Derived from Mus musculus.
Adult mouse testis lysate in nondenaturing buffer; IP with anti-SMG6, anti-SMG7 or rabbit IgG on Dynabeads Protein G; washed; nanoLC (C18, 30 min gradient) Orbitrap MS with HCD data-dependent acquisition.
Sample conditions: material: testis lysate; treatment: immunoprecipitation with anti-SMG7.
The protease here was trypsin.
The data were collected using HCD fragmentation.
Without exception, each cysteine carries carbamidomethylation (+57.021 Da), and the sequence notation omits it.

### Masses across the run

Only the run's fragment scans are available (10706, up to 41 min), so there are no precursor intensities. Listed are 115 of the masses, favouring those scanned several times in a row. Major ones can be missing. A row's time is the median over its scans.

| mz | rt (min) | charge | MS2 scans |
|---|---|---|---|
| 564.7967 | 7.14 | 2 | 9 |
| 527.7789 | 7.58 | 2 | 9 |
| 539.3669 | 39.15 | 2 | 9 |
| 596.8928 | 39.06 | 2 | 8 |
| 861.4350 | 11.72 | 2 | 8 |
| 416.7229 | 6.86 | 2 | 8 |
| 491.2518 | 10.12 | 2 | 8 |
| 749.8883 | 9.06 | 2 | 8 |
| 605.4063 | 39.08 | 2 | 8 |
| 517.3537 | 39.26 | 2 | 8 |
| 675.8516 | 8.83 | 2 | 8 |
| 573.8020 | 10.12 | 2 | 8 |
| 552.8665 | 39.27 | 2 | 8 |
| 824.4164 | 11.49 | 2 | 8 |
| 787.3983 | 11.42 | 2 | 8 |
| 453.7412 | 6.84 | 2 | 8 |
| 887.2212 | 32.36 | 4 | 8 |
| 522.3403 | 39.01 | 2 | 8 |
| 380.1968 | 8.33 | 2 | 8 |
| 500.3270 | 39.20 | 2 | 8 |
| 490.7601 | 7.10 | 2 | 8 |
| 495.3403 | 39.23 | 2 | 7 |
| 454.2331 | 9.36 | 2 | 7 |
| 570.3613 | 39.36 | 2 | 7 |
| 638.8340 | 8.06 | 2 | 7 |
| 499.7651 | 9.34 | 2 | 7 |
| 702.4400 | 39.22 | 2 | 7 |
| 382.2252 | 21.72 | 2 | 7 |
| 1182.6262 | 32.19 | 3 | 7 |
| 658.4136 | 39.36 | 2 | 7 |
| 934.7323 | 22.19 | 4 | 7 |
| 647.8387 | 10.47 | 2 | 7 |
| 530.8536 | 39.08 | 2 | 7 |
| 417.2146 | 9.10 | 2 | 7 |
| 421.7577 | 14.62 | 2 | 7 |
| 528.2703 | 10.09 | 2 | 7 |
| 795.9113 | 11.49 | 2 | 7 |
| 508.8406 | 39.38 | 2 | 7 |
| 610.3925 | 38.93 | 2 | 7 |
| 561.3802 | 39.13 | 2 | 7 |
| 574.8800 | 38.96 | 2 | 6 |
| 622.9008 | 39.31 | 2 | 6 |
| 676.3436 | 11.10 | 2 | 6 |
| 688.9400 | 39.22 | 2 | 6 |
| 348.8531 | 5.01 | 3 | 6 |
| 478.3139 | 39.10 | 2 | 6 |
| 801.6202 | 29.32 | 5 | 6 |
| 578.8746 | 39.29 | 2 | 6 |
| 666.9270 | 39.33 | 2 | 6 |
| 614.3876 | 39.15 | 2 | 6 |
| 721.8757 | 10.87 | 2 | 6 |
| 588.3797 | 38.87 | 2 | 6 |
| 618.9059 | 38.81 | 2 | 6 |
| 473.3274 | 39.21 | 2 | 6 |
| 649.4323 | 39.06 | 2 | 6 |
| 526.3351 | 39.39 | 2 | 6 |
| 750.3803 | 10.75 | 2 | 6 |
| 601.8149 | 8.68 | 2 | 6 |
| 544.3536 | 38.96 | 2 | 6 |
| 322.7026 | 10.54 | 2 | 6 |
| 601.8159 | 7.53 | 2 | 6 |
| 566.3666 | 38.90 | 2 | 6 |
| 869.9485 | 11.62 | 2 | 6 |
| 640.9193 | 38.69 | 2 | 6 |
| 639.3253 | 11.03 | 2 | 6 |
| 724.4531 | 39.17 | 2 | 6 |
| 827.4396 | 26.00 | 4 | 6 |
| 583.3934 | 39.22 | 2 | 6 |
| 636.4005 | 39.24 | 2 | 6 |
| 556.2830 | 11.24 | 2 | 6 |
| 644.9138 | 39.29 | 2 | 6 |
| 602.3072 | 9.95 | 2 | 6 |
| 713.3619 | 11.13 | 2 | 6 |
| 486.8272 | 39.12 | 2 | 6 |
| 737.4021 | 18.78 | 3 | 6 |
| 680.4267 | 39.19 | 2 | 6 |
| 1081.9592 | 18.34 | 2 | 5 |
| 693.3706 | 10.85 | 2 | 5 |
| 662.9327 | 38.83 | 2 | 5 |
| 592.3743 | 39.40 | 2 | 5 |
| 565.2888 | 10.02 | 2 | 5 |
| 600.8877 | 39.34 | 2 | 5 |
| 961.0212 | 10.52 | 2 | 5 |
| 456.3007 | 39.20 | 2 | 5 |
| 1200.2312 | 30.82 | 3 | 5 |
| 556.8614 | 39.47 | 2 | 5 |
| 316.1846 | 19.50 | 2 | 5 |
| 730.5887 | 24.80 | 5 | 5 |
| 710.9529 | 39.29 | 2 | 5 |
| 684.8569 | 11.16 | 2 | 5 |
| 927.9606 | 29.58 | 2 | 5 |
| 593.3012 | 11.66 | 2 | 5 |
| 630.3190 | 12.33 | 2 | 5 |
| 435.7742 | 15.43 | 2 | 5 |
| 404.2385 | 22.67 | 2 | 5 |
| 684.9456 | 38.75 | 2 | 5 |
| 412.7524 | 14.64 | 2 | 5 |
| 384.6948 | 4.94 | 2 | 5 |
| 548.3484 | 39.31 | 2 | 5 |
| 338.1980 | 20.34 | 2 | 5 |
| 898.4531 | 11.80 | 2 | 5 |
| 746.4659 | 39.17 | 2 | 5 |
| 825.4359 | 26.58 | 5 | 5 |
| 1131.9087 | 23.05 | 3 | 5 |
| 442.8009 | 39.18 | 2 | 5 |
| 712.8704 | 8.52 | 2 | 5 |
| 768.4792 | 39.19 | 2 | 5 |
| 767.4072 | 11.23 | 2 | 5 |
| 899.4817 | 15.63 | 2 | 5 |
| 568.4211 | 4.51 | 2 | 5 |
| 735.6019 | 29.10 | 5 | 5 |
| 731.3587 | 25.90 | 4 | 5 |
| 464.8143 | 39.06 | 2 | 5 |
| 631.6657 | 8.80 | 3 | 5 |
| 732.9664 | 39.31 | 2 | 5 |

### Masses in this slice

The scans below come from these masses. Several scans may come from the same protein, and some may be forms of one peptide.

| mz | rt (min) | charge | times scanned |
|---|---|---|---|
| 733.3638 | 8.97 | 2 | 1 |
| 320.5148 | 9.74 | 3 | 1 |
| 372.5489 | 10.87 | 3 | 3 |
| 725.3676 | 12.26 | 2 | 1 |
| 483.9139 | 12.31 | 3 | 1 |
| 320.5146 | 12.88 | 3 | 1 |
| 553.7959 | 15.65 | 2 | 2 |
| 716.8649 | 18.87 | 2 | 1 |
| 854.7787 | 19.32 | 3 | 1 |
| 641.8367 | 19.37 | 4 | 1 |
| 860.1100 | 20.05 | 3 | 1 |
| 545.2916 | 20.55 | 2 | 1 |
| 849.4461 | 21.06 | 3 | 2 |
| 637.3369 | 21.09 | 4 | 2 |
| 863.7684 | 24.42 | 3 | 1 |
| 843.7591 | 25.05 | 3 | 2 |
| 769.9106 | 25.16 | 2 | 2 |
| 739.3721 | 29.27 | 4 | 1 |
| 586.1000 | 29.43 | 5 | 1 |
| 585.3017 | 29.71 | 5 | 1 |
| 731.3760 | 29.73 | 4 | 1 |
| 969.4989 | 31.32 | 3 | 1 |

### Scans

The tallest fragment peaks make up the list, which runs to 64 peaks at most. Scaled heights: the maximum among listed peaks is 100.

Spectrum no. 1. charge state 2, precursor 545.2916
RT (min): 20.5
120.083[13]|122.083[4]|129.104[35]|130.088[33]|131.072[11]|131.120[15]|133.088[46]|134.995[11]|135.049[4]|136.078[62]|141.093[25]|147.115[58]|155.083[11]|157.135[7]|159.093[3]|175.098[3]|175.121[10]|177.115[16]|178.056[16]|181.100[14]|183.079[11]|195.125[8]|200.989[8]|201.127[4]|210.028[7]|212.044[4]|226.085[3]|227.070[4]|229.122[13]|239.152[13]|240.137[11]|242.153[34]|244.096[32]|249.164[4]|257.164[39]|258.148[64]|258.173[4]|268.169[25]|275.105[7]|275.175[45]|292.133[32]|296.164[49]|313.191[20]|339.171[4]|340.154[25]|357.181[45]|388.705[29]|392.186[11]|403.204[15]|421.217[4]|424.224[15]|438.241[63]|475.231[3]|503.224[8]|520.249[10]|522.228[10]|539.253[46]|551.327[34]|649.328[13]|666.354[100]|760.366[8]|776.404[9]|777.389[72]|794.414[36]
Identified fragments: y1-18 (129.104), y1-17 (130.088), Y immonium (136.078), y1 (147.115), a2 (155.083), b2 (183.079), internal-DL-28 (201.127), internal-DL (229.122), internal-LQ (242.153), internal-QD (244.096), y2-18 (257.164), y2-17 (258.148), a3 (268.169), y2 (275.175), internal-YQ (292.133), b3 (296.164), internal-ALQ (313.191), internal-LQD (357.181), y6-18^2 (388.705), internal-DLY (392.186), y3-17 (421.217), b4 (424.224), y3 (438.241), internal-QDLY (520.249), b5-17 (522.228), b5 (539.253), y4 (551.327), y5-17 (649.328), y5 (666.354), y6-18 (776.404), y6-17 (777.389), y6 (794.414)
First choice: (pyro)-QALQDLYQK [0.90]

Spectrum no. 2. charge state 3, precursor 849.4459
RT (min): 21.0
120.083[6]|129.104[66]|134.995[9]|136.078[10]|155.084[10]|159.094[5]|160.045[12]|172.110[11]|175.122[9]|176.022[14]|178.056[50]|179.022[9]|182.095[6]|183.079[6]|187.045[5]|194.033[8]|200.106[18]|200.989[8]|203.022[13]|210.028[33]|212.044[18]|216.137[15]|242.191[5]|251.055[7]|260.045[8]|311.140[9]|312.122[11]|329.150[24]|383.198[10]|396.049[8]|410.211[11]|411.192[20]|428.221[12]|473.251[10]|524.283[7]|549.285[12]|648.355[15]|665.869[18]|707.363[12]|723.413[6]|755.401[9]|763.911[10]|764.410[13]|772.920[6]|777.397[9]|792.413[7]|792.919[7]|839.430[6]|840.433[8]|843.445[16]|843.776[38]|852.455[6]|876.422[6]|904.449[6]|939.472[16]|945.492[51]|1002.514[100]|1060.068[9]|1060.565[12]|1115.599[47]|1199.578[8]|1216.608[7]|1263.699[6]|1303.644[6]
Identified fragments: internal-GP (155.084), W immonium (159.094), a2 (172.110), y1 (175.122), b2-18 (182.095), b2-17 (183.079), b2 (200.106), internal-SK (216.137), internal-LK (242.191), b3-18 (311.140), b3-17 (312.122), b3 (329.150), b4-18 (410.211), b4-17 (411.192), b4 (428.221), y8^2 (473.251), b5-17 (524.283), y4 (549.285), y5 (648.355), y12^2 (665.869), b13-18^2 (707.363), b7-17 (723.413), b14-18^2 (763.911), b14-18^2 isotope (764.410), b14^2 (772.920), y6 (777.397), b15-18^2 (792.413), b15-17^2 (792.919), y15^2 (839.430), parent-18^3 (843.445), parent-17^3 (843.776), b8-17 (852.455), y17^2 (939.472), y8 (945.492), y9 (1002.514), y19^2 (1060.068), y19^2 isotope (1060.565), y10 (1115.599), b11-17 (1199.578), b11 (1216.608), b12 (1303.644)
First choice: QAEVLKAEMTDSKLGPAEVWTSR [0.90]

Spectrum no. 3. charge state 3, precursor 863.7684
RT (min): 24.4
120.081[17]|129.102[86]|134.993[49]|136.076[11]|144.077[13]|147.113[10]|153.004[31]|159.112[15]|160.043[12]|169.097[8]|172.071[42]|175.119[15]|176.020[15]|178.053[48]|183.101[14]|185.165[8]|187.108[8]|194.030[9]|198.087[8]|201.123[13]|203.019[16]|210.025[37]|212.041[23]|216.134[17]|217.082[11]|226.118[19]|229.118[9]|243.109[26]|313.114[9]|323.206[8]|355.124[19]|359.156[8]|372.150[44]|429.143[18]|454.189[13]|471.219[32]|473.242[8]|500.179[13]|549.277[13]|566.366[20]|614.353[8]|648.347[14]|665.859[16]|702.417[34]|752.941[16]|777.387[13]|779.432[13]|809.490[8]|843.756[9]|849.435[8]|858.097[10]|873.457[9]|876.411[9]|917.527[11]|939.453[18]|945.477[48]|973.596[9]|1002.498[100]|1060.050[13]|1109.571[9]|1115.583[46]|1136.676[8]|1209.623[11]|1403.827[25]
Against scan 2, the neutral mass is about 42.97 Da heavier. Recurring here: scan 2's y6, y8, y8^2, y9, y10, y12^2, y17^2 and y19^2.
Identified fragments: a1 (144.077), internal-PA (169.097), b1 (172.071), y1 (175.119), internal-EV-28 (201.123), internal-SK (216.134), internal-TD (217.082), internal-GPA (226.118), internal-EV (229.118), b2 (243.109), b3-17 (355.124), b3 (372.150), b4-17 (454.189), b4 (471.219), y8^2 (473.242), y4 (549.277), y5 (648.347), y12^2 (665.859), y6 (777.387), parent-17^3 (858.097), y17^2 (939.453), y8 (945.477), y9 (1002.498), y19^2 (1060.050), y20^2 (1109.571), y10 (1115.583), y22^2 (1209.623)
First choice: (carb)-QAEVLKAEMTDSKLGPAEVWTSR [0.90]

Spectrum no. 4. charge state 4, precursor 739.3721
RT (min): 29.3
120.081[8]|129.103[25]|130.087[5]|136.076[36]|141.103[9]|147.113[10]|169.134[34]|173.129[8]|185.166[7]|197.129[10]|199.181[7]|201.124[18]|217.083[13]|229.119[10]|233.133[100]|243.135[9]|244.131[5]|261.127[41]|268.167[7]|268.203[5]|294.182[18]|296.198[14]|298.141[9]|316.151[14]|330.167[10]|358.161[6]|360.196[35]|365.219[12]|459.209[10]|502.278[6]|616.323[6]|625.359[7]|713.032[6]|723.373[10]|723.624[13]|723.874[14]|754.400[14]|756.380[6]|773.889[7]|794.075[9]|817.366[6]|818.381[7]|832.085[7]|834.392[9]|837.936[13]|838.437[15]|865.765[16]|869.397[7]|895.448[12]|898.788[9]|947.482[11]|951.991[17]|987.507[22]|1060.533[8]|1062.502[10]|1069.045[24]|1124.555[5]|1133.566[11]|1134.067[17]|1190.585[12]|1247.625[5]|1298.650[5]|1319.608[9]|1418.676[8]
Identified fragments: F immonium (120.081), y1-18 (129.103), y1-17 (130.087), Y immonium (136.076), y1 (147.113), internal-VT-28 (173.129), b2-64 (197.129), internal-VT (201.124), internal-TD (217.083), internal-DL (229.119), a2 (233.133), internal-LE (243.135), internal-DK (244.131), b2 (261.127), y2 (294.182), b3-64 (296.198), internal-VTD-18 (298.141), internal-VTD (316.151), internal-TDL (330.167), internal-DLE (358.161), b3 (360.196), y3 (365.219), internal-TDLE (459.209), y4 (502.278), y5 (616.323), b6-64 (625.359), y17^3 (713.032), parent-64^4 (723.373), parent-64^4 isotope (723.624), parent-64^4 2nd isotope (723.874), b7-64 (754.400), y12^2 (773.889), y6-17 (817.366), y20^3 (832.085), y6 (834.392), y13^2 (837.936), y13^2 isotope (838.437), y21^3 (865.765), y14^2 (895.448), y22^3 (898.788), y7 (947.482), y15^2 (951.991), y16^2 (987.507), y17-17^2 (1060.533), y8 (1062.502), y17^2 (1069.045), y18-18^2 (1124.555), y18^2 (1133.566), y18^2 isotope (1134.067), y20^2 (1247.625), y10 (1319.608), y11 (1418.676)
First choice: M(ox)LVTDLEYALDKKVEQDLW(diox)NHAFK [0.90]

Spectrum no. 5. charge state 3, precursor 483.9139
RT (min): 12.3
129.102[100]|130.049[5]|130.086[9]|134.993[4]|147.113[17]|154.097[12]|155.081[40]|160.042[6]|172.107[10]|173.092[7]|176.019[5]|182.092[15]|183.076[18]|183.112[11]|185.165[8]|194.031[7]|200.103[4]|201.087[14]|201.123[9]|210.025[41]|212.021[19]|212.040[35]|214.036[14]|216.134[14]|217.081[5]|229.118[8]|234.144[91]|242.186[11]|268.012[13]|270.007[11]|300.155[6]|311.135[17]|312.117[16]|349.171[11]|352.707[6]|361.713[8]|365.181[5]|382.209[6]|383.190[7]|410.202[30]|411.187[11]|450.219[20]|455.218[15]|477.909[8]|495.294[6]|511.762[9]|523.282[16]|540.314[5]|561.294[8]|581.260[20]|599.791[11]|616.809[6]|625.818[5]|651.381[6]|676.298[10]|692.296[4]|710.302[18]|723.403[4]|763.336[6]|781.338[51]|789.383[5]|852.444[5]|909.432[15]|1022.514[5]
Identified fragments: y1-18 (129.102), y1-17 (130.086), y1 (147.113), a2 (172.107), internal-AE-28 (173.092), b2-18 (182.092), b2-17 (183.076), b2 (200.103), internal-AE (201.087), internal-EV-28 (201.123), y2-18 (216.134), internal-TD (217.081), internal-EV (229.118), y2 (234.144), internal-LK (242.186), internal-AEV (300.155), b3-18 (311.135), b3-17 (312.117), y3 (349.171), b7-18^2 (361.713), b4-18 (410.202), b4-17 (411.187), y4 (450.219), y8^2 (455.218), parent-18^3 (477.909), y9^2 (511.762), b5-18 (523.282), y10^2 (561.294), y5 (581.260), b11-18^2 (599.791), y11-18^2 (616.809), y11^2 (625.818), b6-18 (651.381), y6-18 (692.296), y6 (710.302), b7-17 (723.403), y7 (781.338), b8-17 (852.444), y8 (909.432), y9 (1022.514)
First choice: QAEVLKAEMTDSK [0.99]

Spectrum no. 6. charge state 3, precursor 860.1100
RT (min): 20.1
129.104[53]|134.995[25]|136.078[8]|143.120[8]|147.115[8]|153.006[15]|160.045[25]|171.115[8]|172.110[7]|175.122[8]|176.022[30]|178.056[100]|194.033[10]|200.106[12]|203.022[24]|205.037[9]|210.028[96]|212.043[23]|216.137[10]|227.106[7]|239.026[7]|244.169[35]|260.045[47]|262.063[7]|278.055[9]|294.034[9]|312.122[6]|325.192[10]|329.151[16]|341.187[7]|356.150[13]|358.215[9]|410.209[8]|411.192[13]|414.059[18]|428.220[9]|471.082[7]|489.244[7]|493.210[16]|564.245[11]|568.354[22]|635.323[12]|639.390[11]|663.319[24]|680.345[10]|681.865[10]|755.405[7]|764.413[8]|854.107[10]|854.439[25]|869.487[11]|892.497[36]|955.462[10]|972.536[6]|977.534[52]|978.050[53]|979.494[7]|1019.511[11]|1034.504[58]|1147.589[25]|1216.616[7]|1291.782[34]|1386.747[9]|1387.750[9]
Compared with scan 2, this peptide measures about 31.99 Da heavier. Recurring here: that scan's b2, b3, b4 and y1. Moved by the same mass, divided by the ion's charge: scan 2's y5 to 680.345, y8^2 to 489.244, y9 to 1034.504, y10 to 1147.589, y12^2 to 681.865.
Identified fragments: a2 (172.110), y1 (175.122), b2 (200.106), b3-17 (312.122), b3 (329.151), b4-18 (410.209), b4-17 (411.192), b4 (428.220), y8^2 (489.244), y4-17 (564.245), y5-17 (663.319), y5 (680.345), y12^2 (681.865), parent-18^3 (854.107), parent-17^3 (854.439), b8 (869.487), y17^2 (955.462), y18^2 (1019.511), y9 (1034.504), y10 (1147.589), y22-18^2 (1216.616)
First choice: QAEVLKAEMTDSKLGPAEVW(diox)TSR [0.85] or something unlisted [0.15]

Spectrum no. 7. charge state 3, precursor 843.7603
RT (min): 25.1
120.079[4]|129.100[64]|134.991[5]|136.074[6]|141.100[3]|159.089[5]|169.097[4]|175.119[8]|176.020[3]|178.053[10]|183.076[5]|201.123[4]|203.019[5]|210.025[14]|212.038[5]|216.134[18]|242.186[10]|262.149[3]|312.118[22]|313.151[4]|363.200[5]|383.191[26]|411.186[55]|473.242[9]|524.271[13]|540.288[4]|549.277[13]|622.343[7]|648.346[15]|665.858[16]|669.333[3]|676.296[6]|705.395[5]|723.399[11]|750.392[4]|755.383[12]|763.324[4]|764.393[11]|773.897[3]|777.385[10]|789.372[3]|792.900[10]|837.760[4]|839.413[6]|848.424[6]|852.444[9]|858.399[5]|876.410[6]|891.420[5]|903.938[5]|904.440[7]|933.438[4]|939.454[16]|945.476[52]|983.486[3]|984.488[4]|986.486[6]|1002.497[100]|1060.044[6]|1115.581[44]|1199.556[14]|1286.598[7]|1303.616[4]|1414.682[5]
Compared with scan 2, the neutral mass is about 17.06 Da lighter. The peaks in common include that scan's y8, y8^2, y9, y10, y12^2, y15^2, y17^2 and y19^2. Moved by the same mass, divided by the ion's charge: scan 2's b11 to 1199.556, b12 to 1286.598, b14^2 to 764.393.
Identified fragments: W immonium (159.089), internal-PA (169.097), y1 (175.119), b2 (183.076), internal-SK (216.134), internal-LK (242.186), y2 (262.149), b3 (312.118), y3 (363.200), a4 (383.191), b4 (411.186), y8^2 (473.242), b5 (524.271), y4 (549.277), y11^2 (622.343), y5 (648.346), y12^2 (665.858), b7-18 (705.395), b7 (723.399), b14-18^2 (755.383), b14^2 (764.393), y14^2 (773.897), y6 (777.385), b15^2 (792.900), parent-18^3 (837.760), y15^2 (839.413), y7 (848.424), b8 (852.444), y16^2 (903.938), y16^2 isotope (904.440), y17^2 (939.454), y8 (945.476), b9 (983.486), y9-18 (984.488), y9 (1002.497), y19^2 (1060.044), y10 (1115.581), b11 (1199.556), b12 (1286.598), b13 (1414.682)
First choice: (pyro)-QAEVLKAEMTDSKLGPAEVWTSR [0.99]

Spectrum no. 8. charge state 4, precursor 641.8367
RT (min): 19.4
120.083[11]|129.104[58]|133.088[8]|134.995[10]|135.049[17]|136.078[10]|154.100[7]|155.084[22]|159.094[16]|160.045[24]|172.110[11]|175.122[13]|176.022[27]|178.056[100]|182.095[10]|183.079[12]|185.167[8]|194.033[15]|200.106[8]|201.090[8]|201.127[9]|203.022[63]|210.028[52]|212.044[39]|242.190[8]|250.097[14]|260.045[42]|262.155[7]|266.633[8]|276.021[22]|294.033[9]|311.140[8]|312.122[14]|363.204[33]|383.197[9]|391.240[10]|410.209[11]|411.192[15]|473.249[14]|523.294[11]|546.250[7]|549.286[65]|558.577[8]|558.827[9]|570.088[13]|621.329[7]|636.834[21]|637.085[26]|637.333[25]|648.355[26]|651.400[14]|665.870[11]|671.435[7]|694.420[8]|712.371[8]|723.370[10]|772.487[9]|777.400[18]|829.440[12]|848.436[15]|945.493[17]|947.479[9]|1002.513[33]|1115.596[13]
Identified fragments: W immonium (159.094), a2 (172.110), y1 (175.122), b2-18 (182.095), b2-17 (183.079), b2 (200.106), y2 (262.155), y4-17^2 (266.633), b3-18 (311.140), b3-17 (312.122), y3 (363.204), b4-18 (410.209), b4-17 (411.192), y8^2 (473.249), b5-18 (523.294), y4 (549.286), parent-18^4 (636.834), parent-17^4 (637.085), parent-17^4 isotope (637.333), y5 (648.355), y12^2 (665.870), y19^3 (712.371), y6 (777.400), y7 (848.436), y8 (945.493), y9 (1002.513), y10 (1115.596)
First choice: QAEVLKAEM(ox)TDSKLGPAEVWTSR picked at isotope +2 [0.99]

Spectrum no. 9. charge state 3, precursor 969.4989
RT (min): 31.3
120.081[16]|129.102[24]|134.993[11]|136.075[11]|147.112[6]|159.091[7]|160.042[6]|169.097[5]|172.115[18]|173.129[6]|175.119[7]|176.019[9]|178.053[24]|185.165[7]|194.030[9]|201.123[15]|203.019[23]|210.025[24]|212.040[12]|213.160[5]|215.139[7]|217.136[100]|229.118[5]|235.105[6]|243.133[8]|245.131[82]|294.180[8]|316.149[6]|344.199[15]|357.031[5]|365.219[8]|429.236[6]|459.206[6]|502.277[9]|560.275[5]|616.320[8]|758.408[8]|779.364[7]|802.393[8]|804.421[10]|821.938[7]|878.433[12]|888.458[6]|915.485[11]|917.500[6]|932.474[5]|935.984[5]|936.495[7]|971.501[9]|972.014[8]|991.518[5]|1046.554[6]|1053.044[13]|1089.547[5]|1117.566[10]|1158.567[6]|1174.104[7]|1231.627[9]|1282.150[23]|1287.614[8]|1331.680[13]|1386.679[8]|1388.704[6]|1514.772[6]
Relative to scan 4, the neutral mass is about 47.98 Da lighter. The peaks in common include scan 4's y1, y2, y3, y4 and y5.
Identified fragments: F immonium (120.081), y1-18 (129.102), Y immonium (136.075), y1 (147.112), W immonium (159.091), internal-VT-28 (173.129), internal-LV-28 (185.165), internal-VT (201.123), internal-LV (213.160), a2 (217.136), internal-DL (229.118), internal-YA (235.105), y4-17^2 (243.133), b2 (245.131), y2 (294.180), internal-VTD (316.149), b3 (344.199), y3 (365.219), internal-LVTD (429.236), internal-TDLE (459.206), y4 (502.277), b5 (560.275), y5 (616.320), b7 (802.393), y13^2 (821.938), y7 (915.485), y15^2 (935.984), y16^2 (971.501), b18^2 (1053.044), y18^2 (1117.566), y9 (1158.567), y19^2 (1174.104), y20^2 (1231.627), y21^2 (1282.150), y10 (1287.614), y22^2 (1331.680), y11 (1386.679), y12 (1514.772)
First choice: MLVTDLEYALDKKVEQDLWNHAFK [0.99]

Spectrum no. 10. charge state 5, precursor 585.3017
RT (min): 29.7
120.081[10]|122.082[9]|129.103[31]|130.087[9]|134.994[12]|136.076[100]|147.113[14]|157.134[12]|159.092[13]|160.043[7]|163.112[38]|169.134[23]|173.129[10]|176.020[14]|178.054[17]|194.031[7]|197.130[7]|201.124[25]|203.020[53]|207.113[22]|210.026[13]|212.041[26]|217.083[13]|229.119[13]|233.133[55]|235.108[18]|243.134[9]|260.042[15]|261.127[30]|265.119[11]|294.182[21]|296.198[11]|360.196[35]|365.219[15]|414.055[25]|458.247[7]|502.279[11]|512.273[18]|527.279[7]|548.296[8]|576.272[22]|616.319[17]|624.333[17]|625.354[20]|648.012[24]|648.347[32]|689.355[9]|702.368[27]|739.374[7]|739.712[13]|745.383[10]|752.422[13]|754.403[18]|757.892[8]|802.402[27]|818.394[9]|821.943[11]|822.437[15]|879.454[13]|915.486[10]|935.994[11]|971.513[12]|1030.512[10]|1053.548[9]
Relative to scan 9, this peptide measures about 16.00 Da heavier. Shared peaks include that scan's y2, y3, y4, y5, y7, y13^2, y15^2 and y16^2. Moved by the same mass: scan 9's b2 to 261.127, b3 to 360.196, b5 to 576.272, b7 to 818.394.
Identified fragments: F immonium (120.081), y1-18 (129.103), y1-17 (130.087), Y immonium (136.076), y1 (147.113), W immonium (159.092), internal-VT-28 (173.129), b2-64 (197.130), internal-VT (201.124), internal-YA-28 (207.113), internal-TD (217.083), internal-DL (229.119), a2 (233.133), internal-YA (235.108), internal-LE (243.134), b2 (261.127), y2 (294.182), b3-64 (296.198), b3 (360.196), y3 (365.219), y7^2 (458.247), y4 (502.279), b5-64 (512.273), y13^3 (548.296), b5 (576.272), y5 (616.319), y15^3 (624.333), b6-64 (625.354), y16^3 (648.012), y16^3 isotope (648.347), b6 (689.355), y17^3 (702.368), y18^3 (745.383), b7-64 (754.403), y12^2 (757.892), y6 (802.402), b7 (818.394), y13^2 (821.943), y13^2 isotope (822.437), y14^2 (879.454), y7 (915.486), y15^2 (935.994), y16^2 (971.513), y8 (1030.512)
First choice: M(ox)LVTDLEYALDKKVEQDLWNHAFK [0.99]

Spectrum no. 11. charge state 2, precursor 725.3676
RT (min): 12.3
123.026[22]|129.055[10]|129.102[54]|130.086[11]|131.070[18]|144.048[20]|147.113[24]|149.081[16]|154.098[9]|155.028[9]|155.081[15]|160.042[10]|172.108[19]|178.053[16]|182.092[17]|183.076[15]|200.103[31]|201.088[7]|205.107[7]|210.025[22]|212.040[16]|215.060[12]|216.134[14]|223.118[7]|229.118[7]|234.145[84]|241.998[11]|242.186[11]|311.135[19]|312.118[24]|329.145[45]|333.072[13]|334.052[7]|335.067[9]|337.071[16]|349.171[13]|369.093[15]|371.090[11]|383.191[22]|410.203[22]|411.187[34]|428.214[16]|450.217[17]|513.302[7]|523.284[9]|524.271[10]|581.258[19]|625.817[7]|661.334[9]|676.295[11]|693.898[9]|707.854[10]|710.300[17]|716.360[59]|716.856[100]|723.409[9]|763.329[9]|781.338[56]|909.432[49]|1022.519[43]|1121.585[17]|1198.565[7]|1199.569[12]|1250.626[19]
The same neutral mass as scan 5, at another charge and at about the same time. Recurring here: scan 5's y3, y4, y5, y6, y7, y8, y9 and y11^2.
Identified fragments: y1-18 (129.102), y1-17 (130.086), y1 (147.113), a2 (172.108), b2-18 (182.092), b2-17 (183.076), b2 (200.103), internal-AE (201.088), y2-18 (216.134), internal-EV (229.118), y2 (234.145), internal-LK (242.186), b3-18 (311.135), b3-17 (312.118), b3 (329.145), y3 (349.171), b4-18 (410.203), b4-17 (411.187), b4 (428.214), y4 (450.217), b5-18 (523.284), b5-17 (524.271), y5 (581.258), y11^2 (625.817), y12^2 (661.334), y6 (710.300), parent-18^2 (716.360), parent-17^2 (716.856), y7-18 (763.329), y7 (781.338), y8 (909.432), y9 (1022.519), y10 (1121.585), b11-18 (1198.565), b11-17 (1199.569), y11 (1250.626)
First choice: QAEVLKAEMTDSK [0.99]

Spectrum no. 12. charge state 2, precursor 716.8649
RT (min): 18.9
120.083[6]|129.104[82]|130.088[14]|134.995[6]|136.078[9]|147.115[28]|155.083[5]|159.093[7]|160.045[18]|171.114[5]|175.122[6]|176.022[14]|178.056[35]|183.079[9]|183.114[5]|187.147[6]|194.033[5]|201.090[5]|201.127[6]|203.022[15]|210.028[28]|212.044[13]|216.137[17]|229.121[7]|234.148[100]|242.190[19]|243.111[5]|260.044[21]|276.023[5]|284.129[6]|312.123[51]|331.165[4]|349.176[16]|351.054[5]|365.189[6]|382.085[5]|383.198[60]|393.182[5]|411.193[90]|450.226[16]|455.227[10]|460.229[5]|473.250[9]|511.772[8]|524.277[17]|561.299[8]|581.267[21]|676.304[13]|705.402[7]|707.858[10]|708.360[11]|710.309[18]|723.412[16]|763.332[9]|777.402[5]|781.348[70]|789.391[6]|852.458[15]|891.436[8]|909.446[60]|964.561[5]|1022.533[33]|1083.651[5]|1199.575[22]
Compared with scan 5, this peptide measures about 17.00 Da lighter. Shared peaks include scan 5's y5, y6, y7, y8, y8^2, y9, y9^2 and y10^2.
Identified fragments: y1-18 (129.104), y1-17 (130.088), y1 (147.115), a2 (155.083), b2 (183.079), internal-AE (201.090), internal-EV-28 (201.127), y2-18 (216.137), internal-EV (229.121), y2 (234.148), internal-LK (242.190), a3 (284.129), b3 (312.123), y3-18 (331.165), y3 (349.176), a4 (383.198), b4-18 (393.182), b4 (411.193), y4 (450.226), y8^2 (455.227), internal-KAEM (460.229), y9^2 (511.772), b5 (524.277), y10^2 (561.299), y5 (581.267), b7-18 (705.402), parent-18^2 (707.858), parent-18^2 isotope (708.360), y6 (710.309), b7 (723.412), y7-18 (763.332), y7 (781.348), b8 (852.458), y8-18 (891.436), y8 (909.446), y9 (1022.533), b11 (1199.575)
First choice: (pyro)-QAEVLKAEMTDSK [0.90]

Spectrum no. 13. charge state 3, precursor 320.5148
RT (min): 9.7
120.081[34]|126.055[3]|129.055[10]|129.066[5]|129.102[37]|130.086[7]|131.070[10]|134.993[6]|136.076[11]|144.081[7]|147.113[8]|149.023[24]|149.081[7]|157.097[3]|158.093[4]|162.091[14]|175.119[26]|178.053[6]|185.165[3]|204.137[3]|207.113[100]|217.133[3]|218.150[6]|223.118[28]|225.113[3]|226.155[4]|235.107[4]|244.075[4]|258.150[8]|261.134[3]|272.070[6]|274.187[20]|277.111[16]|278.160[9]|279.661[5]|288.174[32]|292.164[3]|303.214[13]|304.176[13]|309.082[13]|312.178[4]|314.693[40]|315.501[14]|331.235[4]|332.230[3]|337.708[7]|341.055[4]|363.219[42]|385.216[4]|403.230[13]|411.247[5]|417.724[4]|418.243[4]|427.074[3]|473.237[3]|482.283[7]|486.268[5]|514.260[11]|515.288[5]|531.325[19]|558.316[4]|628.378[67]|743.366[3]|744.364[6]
Identified fragments: F immonium (120.081), y1-17 (158.093), y1 (175.119), a2 (207.113), internal-PK (226.155), b2 (235.107), y2 (274.187), y5^2 (314.693), y6^2 (363.219), y3-18 (385.216), y3 (403.230), y4 (531.325), y5 (628.378)
First choice: SFPPKEVR [0.99]

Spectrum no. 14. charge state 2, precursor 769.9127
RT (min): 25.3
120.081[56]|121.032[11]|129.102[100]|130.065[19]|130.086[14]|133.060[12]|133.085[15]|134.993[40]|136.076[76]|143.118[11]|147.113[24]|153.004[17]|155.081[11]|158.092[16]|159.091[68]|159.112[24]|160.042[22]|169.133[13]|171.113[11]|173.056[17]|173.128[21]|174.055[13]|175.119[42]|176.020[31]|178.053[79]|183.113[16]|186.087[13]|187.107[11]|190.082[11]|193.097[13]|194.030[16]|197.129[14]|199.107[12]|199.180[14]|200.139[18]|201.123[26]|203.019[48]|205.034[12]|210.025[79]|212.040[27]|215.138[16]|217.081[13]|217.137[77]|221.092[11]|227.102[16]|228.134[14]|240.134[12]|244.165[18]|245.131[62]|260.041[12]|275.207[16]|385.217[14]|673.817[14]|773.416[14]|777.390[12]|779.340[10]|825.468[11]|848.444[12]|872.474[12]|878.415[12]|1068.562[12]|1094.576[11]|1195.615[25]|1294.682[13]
Identified fragments: y1-18 (129.102), y1-17 (130.086), Y immonium (136.076), y1 (147.113), a2 (217.137), b2 (245.131), y2 (275.207), y7-18 (848.444), y9 (1094.576), y10 (1195.615), y11 (1294.682)
First choice: MLVTDLEYALDKK [0.90]

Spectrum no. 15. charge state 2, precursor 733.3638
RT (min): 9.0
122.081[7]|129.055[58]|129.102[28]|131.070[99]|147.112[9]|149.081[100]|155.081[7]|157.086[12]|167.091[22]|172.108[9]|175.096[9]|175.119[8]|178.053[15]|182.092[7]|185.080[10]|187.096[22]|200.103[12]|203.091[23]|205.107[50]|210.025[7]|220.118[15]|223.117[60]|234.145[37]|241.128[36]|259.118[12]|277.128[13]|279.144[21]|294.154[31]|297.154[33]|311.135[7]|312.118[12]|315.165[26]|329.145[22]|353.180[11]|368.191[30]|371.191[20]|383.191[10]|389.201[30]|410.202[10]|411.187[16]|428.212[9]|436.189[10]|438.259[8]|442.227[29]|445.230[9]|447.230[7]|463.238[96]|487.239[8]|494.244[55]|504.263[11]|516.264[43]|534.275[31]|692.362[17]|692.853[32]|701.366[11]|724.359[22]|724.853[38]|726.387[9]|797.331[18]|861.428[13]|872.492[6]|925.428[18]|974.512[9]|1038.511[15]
Against scan 11, the neutral mass is about 15.99 Da heavier. The peaks in common include that scan's b2, b3, b4, y1 and y2. Shifted by that mass: scan 11's y7 to 797.331, y8 to 925.428, y9 to 1038.511.
Identified fragments: y1-18 (129.102), y1 (147.112), a2 (172.108), b2-18 (182.092), b2 (200.103), y2 (234.145), b3-18 (311.135), b3-17 (312.118), b3 (329.145), b4-18 (410.202), b4-17 (411.187), b4 (428.212), parent-64^2 (701.366), parent-18^2 (724.359), parent-17^2 (724.853), y7 (797.331), y8-64 (861.428), y8 (925.428), y9-64 (974.512), y9 (1038.511)
First choice: QAEVLKAEM(ox)TDSK [0.99]

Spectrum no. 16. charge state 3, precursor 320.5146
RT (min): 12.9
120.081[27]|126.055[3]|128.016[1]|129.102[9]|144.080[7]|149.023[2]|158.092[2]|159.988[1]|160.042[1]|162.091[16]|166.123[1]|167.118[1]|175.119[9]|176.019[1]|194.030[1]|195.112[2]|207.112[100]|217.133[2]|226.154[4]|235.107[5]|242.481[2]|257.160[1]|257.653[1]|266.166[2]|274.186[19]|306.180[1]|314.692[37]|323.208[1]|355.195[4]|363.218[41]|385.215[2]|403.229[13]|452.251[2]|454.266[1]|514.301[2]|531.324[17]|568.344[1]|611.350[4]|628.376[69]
Same precursor as scan 13, but 3 min later. The peaks in common include that scan's b2, y1, y2, y3, y4, y5, y5^2 and y6^2.
Identified fragments: F immonium (120.081), y1-17 (158.092), internal-PP-28 (167.118), y1 (175.119), internal-PP (195.112), a2 (207.112), internal-PK (226.154), b2 (235.107), y6^3 (242.481), y2-17 (257.160), y4-17^2 (257.653), y4^2 (266.166), y2 (274.186), y5-17^2 (306.180), y5^2 (314.692), internal-PPK (323.208), internal-PKE (355.195), y6^2 (363.218), y3-18 (385.215), y3 (403.229), internal-PPKE (452.251), internal-PKEV (454.266), y4-17 (514.301), y4 (531.324), y5-17 (611.350), y5 (628.376)
First choice: SFPPKEVR [0.99]

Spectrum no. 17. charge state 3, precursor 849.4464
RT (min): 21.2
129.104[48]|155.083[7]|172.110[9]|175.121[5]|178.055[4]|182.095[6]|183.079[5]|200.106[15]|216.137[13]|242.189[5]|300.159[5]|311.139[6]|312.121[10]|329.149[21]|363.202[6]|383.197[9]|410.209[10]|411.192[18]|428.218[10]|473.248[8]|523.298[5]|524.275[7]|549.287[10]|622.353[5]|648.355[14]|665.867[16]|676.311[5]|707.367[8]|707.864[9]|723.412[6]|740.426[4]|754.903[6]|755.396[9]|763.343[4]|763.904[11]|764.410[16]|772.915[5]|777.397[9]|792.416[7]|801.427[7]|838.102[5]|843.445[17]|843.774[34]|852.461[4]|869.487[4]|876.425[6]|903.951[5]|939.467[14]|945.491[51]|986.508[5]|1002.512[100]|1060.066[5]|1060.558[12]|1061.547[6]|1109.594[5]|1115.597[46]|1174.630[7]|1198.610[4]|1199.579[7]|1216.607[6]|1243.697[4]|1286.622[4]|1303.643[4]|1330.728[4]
The same precursor as scan 2 and at about the same time. The peaks in common include scan 2's y6, y8, y8^2, y9, y10, y12^2, y17^2 and y19^2.
Identified fragments: internal-GP (155.083), a2 (172.110), y1 (175.121), b2-18 (182.095), b2-17 (183.079), b2 (200.106), internal-SK (216.137), internal-LK (242.189), internal-AEV (300.159), b3-18 (311.139), b3-17 (312.121), b3 (329.149), y3 (363.202), b4-18 (410.209), b4-17 (411.192), b4 (428.218), y8^2 (473.248), b5-18 (523.298), b5-17 (524.275), y4 (549.287), y11^2 (622.353), y5 (648.355), y12^2 (665.867), b13-18^2 (707.367), b13-17^2 (707.864), b7-17 (723.412), b14-18^2 (763.904), b14-17^2 (764.410), b14^2 (772.915), y6 (777.397), b15-18^2 (792.416), b15^2 (801.427), parent-18^3 (843.445), parent-17^3 (843.774), b8-17 (852.461), b8 (869.487), y16^2 (903.951), y17^2 (939.467), y8 (945.491), y9 (1002.512), y19^2 (1060.066), y19^2 isotope (1060.558), y20^2 (1109.594), y10 (1115.597), b11-17 (1199.579), b11 (1216.607), y11 (1243.697), b12-17 (1286.622), b12 (1303.643), y12 (1330.728)
First choice: QAEVLKAEMTDSKLGPAEVWTSR [0.90]

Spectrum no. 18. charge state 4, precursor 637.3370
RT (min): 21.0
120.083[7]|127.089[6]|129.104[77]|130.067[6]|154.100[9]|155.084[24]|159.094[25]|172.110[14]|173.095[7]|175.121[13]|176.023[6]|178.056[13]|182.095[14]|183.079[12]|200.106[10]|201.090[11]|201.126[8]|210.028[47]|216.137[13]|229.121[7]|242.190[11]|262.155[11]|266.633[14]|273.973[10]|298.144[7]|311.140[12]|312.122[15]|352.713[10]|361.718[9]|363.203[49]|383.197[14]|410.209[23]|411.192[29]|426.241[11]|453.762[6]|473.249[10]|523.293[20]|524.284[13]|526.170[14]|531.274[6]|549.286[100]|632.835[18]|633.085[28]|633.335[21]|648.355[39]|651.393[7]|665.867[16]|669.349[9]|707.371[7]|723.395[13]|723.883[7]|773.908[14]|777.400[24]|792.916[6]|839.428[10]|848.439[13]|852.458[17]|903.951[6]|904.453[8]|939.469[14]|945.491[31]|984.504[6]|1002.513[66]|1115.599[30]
Same neutral mass as scan 17, in a different charge state and at about the same time. The peaks in common include scan 17's y6, y8, y8^2, y9, y10, y12^2, y16^2 and y17^2.
Identified fragments: internal-GP-28 (127.089), internal-GP (155.084), W immonium (159.094), a2 (172.110), internal-AE-28 (173.095), y1 (175.121), b2-18 (182.095), b2-17 (183.079), b2 (200.106), internal-AE (201.090), internal-EV-28 (201.126), internal-SK (216.137), internal-EV (229.121), internal-LK (242.190), y2 (262.155), y4-17^2 (266.633), internal-PAE (298.144), b3-18 (311.140), b3-17 (312.122), b7-18^2 (361.718), y3 (363.203), b4-18 (410.209), b4-17 (411.192), b8-18^2 (426.241), y8^2 (473.249), b5-18 (523.293), b5-17 (524.284), y4-18 (531.274), y4 (549.286), parent-18^4 (632.835), parent-17^4 (633.085), parent-17^4 isotope (633.335), y5 (648.355), b6-18 (651.393), y12^2 (665.867), y18^3 (669.349), b13-18^2 (707.371), y14^2 (773.908), y6 (777.400), b15-17^2 (792.916), y15^2 (839.428), y7 (848.439), b8-17 (852.458), y16^2 (903.951), y16^2 isotope (904.453), y17^2 (939.469), y8 (945.491), y9-18 (984.504), y9 (1002.513), y10 (1115.599)
First choice: QAEVLKAEMTDSKLGPAEVWTSR [0.90]

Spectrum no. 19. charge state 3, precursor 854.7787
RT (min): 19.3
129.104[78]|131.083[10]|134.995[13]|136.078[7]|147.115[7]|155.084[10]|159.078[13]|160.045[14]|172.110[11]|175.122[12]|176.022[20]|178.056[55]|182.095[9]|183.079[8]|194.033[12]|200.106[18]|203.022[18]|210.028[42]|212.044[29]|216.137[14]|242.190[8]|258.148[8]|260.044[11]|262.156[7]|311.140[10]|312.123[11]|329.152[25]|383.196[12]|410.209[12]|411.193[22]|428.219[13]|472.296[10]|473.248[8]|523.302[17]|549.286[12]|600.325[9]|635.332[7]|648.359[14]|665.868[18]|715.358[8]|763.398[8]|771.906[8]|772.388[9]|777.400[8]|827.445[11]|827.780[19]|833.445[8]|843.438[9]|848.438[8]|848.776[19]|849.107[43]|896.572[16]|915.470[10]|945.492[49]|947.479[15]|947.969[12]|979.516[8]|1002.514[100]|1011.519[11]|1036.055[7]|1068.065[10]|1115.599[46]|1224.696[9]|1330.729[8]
Compared with scan 18, the neutral mass is about 16.00 Da heavier. Recurring here: scan 18's y5, y6, y7, y8, y8^2, y9, y10 and y12^2.
Identified fragments: internal-GP (155.084), a2 (172.110), y1 (175.122), b2-18 (182.095), b2-17 (183.079), b2 (200.106), internal-SK (216.137), internal-LK (242.190), y2 (262.156), b3-18 (311.140), b3-17 (312.123), b3 (329.152), b4-18 (410.209), b4-17 (411.193), b4 (428.219), y8^2 (473.248), y4 (549.286), y5 (648.359), y12^2 (665.868), b13-18^2 (715.358), b14-18^2 (771.906), y6 (777.400), parent-64^3 (833.445), y7 (848.438), parent-18^3 (848.776), parent-17^3 (849.107), y8 (945.492), y18-64^2 (979.516), y9 (1002.514), y18^2 (1011.519), y19-64^2 (1036.055), y19^2 (1068.065), y10 (1115.599), y12 (1330.729)
First choice: QAEVLKAEM(ox)TDSKLGPAEVWTSR [0.90]

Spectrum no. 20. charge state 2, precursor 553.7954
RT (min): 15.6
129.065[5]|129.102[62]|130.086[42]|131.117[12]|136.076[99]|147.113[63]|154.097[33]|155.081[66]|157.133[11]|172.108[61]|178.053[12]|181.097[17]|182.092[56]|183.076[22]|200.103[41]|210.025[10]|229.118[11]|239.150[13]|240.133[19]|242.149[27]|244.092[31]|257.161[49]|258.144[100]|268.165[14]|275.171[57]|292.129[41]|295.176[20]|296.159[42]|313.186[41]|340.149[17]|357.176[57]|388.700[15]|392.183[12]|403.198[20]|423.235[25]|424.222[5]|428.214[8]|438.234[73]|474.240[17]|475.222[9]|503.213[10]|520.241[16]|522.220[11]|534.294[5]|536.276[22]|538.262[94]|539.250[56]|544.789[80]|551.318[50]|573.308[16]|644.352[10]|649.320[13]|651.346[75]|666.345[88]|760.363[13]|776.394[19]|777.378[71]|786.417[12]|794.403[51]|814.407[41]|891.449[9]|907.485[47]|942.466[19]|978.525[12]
Compared with scan 1, this peptide measures about 17.01 Da heavier. Shared peaks include that scan's y1, y2, y3, y4, y5 and y6.
Identified fragments: y1-18 (129.102), y1-17 (130.086), Y immonium (136.076), y1 (147.113), a2 (172.108), b2-18 (182.092), b2-17 (183.076), b2 (200.103), internal-DL (229.118), internal-LQ (242.149), internal-QD (244.092), y2-18 (257.161), y2-17 (258.144), y2 (275.171), internal-YQ (292.129), b3-18 (295.176), b3-17 (296.159), b3 (313.186), internal-LQD (357.176), y6-18^2 (388.700), internal-DLY (392.183), b4-18 (423.235), b4-17 (424.222), internal-ALQD (428.214), y3 (438.234), internal-QDLY (520.241), y4-17 (534.294), b5-18 (538.262), b5-17 (539.250), parent-18^2 (544.789), y4 (551.318), y5-17 (649.320), b6-18 (651.346), y5 (666.345), y6-18 (776.394), y6-17 (777.378), y6 (794.403), b7-18 (814.407), y7 (907.485), b8-18 (942.466), y8 (978.525)
First choice: QALQDLYQK [0.99]

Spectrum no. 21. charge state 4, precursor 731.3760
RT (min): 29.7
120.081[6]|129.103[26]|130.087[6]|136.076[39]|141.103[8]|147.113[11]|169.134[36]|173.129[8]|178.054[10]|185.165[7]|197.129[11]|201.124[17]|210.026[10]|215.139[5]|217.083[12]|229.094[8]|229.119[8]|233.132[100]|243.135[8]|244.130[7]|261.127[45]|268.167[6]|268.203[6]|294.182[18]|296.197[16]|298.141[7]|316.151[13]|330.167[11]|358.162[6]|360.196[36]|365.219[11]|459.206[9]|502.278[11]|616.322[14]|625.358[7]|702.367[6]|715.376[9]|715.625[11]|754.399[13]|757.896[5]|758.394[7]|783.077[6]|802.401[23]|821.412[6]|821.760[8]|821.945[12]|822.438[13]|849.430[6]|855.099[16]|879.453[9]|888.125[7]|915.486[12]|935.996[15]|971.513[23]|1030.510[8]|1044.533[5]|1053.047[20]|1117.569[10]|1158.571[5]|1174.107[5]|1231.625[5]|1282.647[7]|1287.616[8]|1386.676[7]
Same neutral mass as scan 10, at another charge and at about the same time. Shared peaks include that scan's y7, y8, y12^2, y13^2, y14^2, y15^2, y16^2 and y17^3.
Identified fragments: F immonium (120.081), y1-18 (129.103), y1-17 (130.087), Y immonium (136.076), y1 (147.113), internal-VT-28 (173.129), b2-64 (197.129), internal-VT (201.124), internal-LE-28 (215.139), internal-TD (217.083), internal-DL (229.119), a2 (233.132), internal-LE (243.135), internal-DK (244.130), b2 (261.127), y2 (294.182), b3-64 (296.197), internal-VTD-18 (298.141), internal-VTD (316.151), internal-TDL (330.167), internal-DLE (358.162), b3 (360.196), y3 (365.219), internal-TDLE (459.206), y4 (502.278), y5 (616.322), b6-64 (625.358), y17^3 (702.367), parent-64^4 (715.376), parent-64^4 isotope (715.625), b7-64 (754.399), y12^2 (757.896), y12^2 isotope (758.394), y19^3 (783.077), y6 (802.401), y20^3 (821.412), y13^2 (821.945), y21^3 (855.099), y14^2 (879.453), y22^3 (888.125), y7 (915.486), y15^2 (935.996), y16^2 (971.513), y8 (1030.510), y17-17^2 (1044.533), y17^2 (1053.047), y18^2 (1117.569), y9 (1158.571), y19^2 (1174.107), y20^2 (1231.625), y10 (1287.616), y11 (1386.676)
First choice: M(ox)LVTDLEYALDKKVEQDLWNHAFK [0.99]

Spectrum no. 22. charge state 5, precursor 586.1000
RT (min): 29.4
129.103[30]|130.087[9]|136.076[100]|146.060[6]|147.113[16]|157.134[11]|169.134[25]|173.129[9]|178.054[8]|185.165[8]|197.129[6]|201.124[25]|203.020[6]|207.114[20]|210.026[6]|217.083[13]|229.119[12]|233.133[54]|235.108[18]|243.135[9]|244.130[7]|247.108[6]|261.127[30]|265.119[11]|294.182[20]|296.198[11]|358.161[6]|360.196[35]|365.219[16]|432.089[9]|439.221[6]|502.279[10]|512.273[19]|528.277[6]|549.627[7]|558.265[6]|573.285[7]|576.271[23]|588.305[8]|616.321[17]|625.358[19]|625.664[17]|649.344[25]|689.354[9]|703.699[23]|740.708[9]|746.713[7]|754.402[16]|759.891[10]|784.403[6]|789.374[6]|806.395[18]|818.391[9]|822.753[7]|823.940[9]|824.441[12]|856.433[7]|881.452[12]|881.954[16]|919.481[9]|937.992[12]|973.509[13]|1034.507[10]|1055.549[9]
Against scan 21, this peptide measures about 3.99 Da heavier. The peaks in common include scan 21's b2, b3, y1, y2, y3, y4 and y5. Moved by the same mass, divided by the ion's charge: scan 21's y6 to 806.395, y7 to 919.481, y8 to 1034.507, y12^2 to 759.891, y13^2 to 823.940.
Identified fragments: y1-18 (129.103), y1-17 (130.087), Y immonium (136.076), y1 (147.113), internal-VT-28 (173.129), b2-64 (197.129), internal-VT (201.124), internal-YA-28 (207.114), internal-TD (217.083), internal-DL (229.119), a2 (233.133), internal-YA (235.108), internal-LE (243.135), internal-DK (244.130), b2 (261.127), y2 (294.182), b3-64 (296.198), internal-DLE (358.161), b3 (360.196), y3 (365.219), y4 (502.279), b5-64 (512.273), y13^3 (549.627), b5-18 (558.265), b5 (576.271), y5 (616.321), b6-64 (625.358), y15^3 (625.664), y16^3 (649.344), b6 (689.354), y17^3 (703.699), y18^3 (746.713), b7-64 (754.402), y12^2 (759.891), y19^3 (784.403), y6-17 (789.374), y6 (806.395), b7 (818.391), y20^3 (822.753), y13^2 (823.940), y13^2 isotope (824.441), y21^3 (856.433), y14^2 (881.452), y14^2 isotope (881.954), y7 (919.481), y15^2 (937.992), y16^2 (973.509), y8 (1034.507)
First choice: M(ox)LVTDLEYALDKKVEQDLW(kyn)NHAFK [0.90]

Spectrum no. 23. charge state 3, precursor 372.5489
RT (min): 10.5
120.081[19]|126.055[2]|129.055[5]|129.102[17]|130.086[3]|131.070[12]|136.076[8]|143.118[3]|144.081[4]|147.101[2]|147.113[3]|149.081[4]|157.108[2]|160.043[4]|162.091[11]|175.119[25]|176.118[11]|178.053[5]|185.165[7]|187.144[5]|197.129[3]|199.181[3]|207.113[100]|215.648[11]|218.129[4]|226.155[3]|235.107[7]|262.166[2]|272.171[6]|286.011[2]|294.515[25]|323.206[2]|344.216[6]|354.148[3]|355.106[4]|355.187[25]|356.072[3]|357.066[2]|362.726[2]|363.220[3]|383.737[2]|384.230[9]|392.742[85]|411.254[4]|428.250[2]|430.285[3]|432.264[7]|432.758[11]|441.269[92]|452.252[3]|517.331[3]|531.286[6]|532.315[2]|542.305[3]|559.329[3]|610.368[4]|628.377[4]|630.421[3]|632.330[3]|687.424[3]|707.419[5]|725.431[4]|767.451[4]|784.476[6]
Against scan 13, this peptide measures about 156.10 Da heavier. Shared peaks include scan 13's b2 and y1. Shifted by that mass, divided by the ion's charge: that scan's y2 to 430.285 (y3 here), y3 to 559.329 (y4 here), y4 to 687.424 (y5 here), y5 to 784.476 (y6 here), y5^2 to 392.742 (y6^2 here).
Identified fragments: F immonium (120.081), y1-18 (157.108), y1 (175.119), a2 (207.113), y3^2 (215.648), internal-PK (226.155), b2 (235.107), y6^3 (262.166), y7^3 (294.515), internal-PPK (323.206), y5^2 (344.216), y6-18^2 (383.737), y6-17^2 (384.230), y6^2 (392.742), y3 (430.285), y7-18^2 (432.264), y7-17^2 (432.758), y7^2 (441.269), internal-PPKE (452.252), y4-17 (542.305), y4 (559.329), internal-PKEVR (610.368), y5 (687.424), internal-PPKEVR (707.419), y6-17 (767.451), y6 (784.476)
First choice: SFPPKEVRR [0.99]

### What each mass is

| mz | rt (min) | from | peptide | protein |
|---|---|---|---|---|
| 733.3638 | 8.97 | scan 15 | QAEVLKAEM(ox)TDSK | Smg7 |
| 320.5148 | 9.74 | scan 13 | SFPPKEVR | a variant or close relative of Smg7 |
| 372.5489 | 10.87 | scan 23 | SFPPKEVRR | a variant or close relative of Smg7 |
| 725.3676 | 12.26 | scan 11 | QAEVLKAEMTDSK | Smg7 |
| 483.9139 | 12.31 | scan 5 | QAEVLKAEMTDSK | Smg7 |
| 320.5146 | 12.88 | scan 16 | SFPPKEVR | a variant or close relative of Smg7 |
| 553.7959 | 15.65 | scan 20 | QALQDLYQK | Smg7 |
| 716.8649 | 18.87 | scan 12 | (pyro)-QAEVLKAEMTDSK | Smg7 |
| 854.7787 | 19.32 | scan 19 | QAEVLKAEM(ox)TDSKLGPAEVWTSR | Smg7 |
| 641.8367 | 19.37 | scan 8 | QAEVLKAEM(ox)TDSKLGPAEVWTSR picked at isotope +2 | Smg7 |
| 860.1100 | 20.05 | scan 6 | QAEVLKAEMTDSKLGPAEVW(diox)TSR | Smg7 |
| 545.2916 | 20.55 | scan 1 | (pyro)-QALQDLYQK | Smg7 |
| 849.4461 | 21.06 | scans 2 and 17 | QAEVLKAEMTDSKLGPAEVWTSR | Smg7 |
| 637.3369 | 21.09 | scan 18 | QAEVLKAEMTDSKLGPAEVWTSR | Smg7 |
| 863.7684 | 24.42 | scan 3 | (carb)-QAEVLKAEMTDSKLGPAEVWTSR | Smg7 |
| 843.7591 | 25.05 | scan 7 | (pyro)-QAEVLKAEMTDSKLGPAEVWTSR | Smg7 |
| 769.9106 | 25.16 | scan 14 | MLVTDLEYALDKK | Smg7 |
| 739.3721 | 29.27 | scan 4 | M(ox)LVTDLEYALDKKVEQDLW(diox)NHAFK | Smg7 |
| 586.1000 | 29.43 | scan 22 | M(ox)LVTDLEYALDKKVEQDLW(kyn)NHAFK | Smg7 |
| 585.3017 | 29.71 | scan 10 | M(ox)LVTDLEYALDKKVEQDLWNHAFK | Smg7 |
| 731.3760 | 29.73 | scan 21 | M(ox)LVTDLEYALDKKVEQDLWNHAFK | Smg7 |
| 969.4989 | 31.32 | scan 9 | MLVTDLEYALDKKVEQDLWNHAFK | Smg7 |

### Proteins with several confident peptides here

- Scans 1, 2, 3, 4, 5, 6, 7, 8, 9, 10, 11, 12, 13, 14, 15, 16, 17, 18, 19, 20, 21, 22 and 23: 7 peptides of Nonsense-mediated mRNA decay factor SMG7 (Smg7, Q5RJH6) or of its close relatives.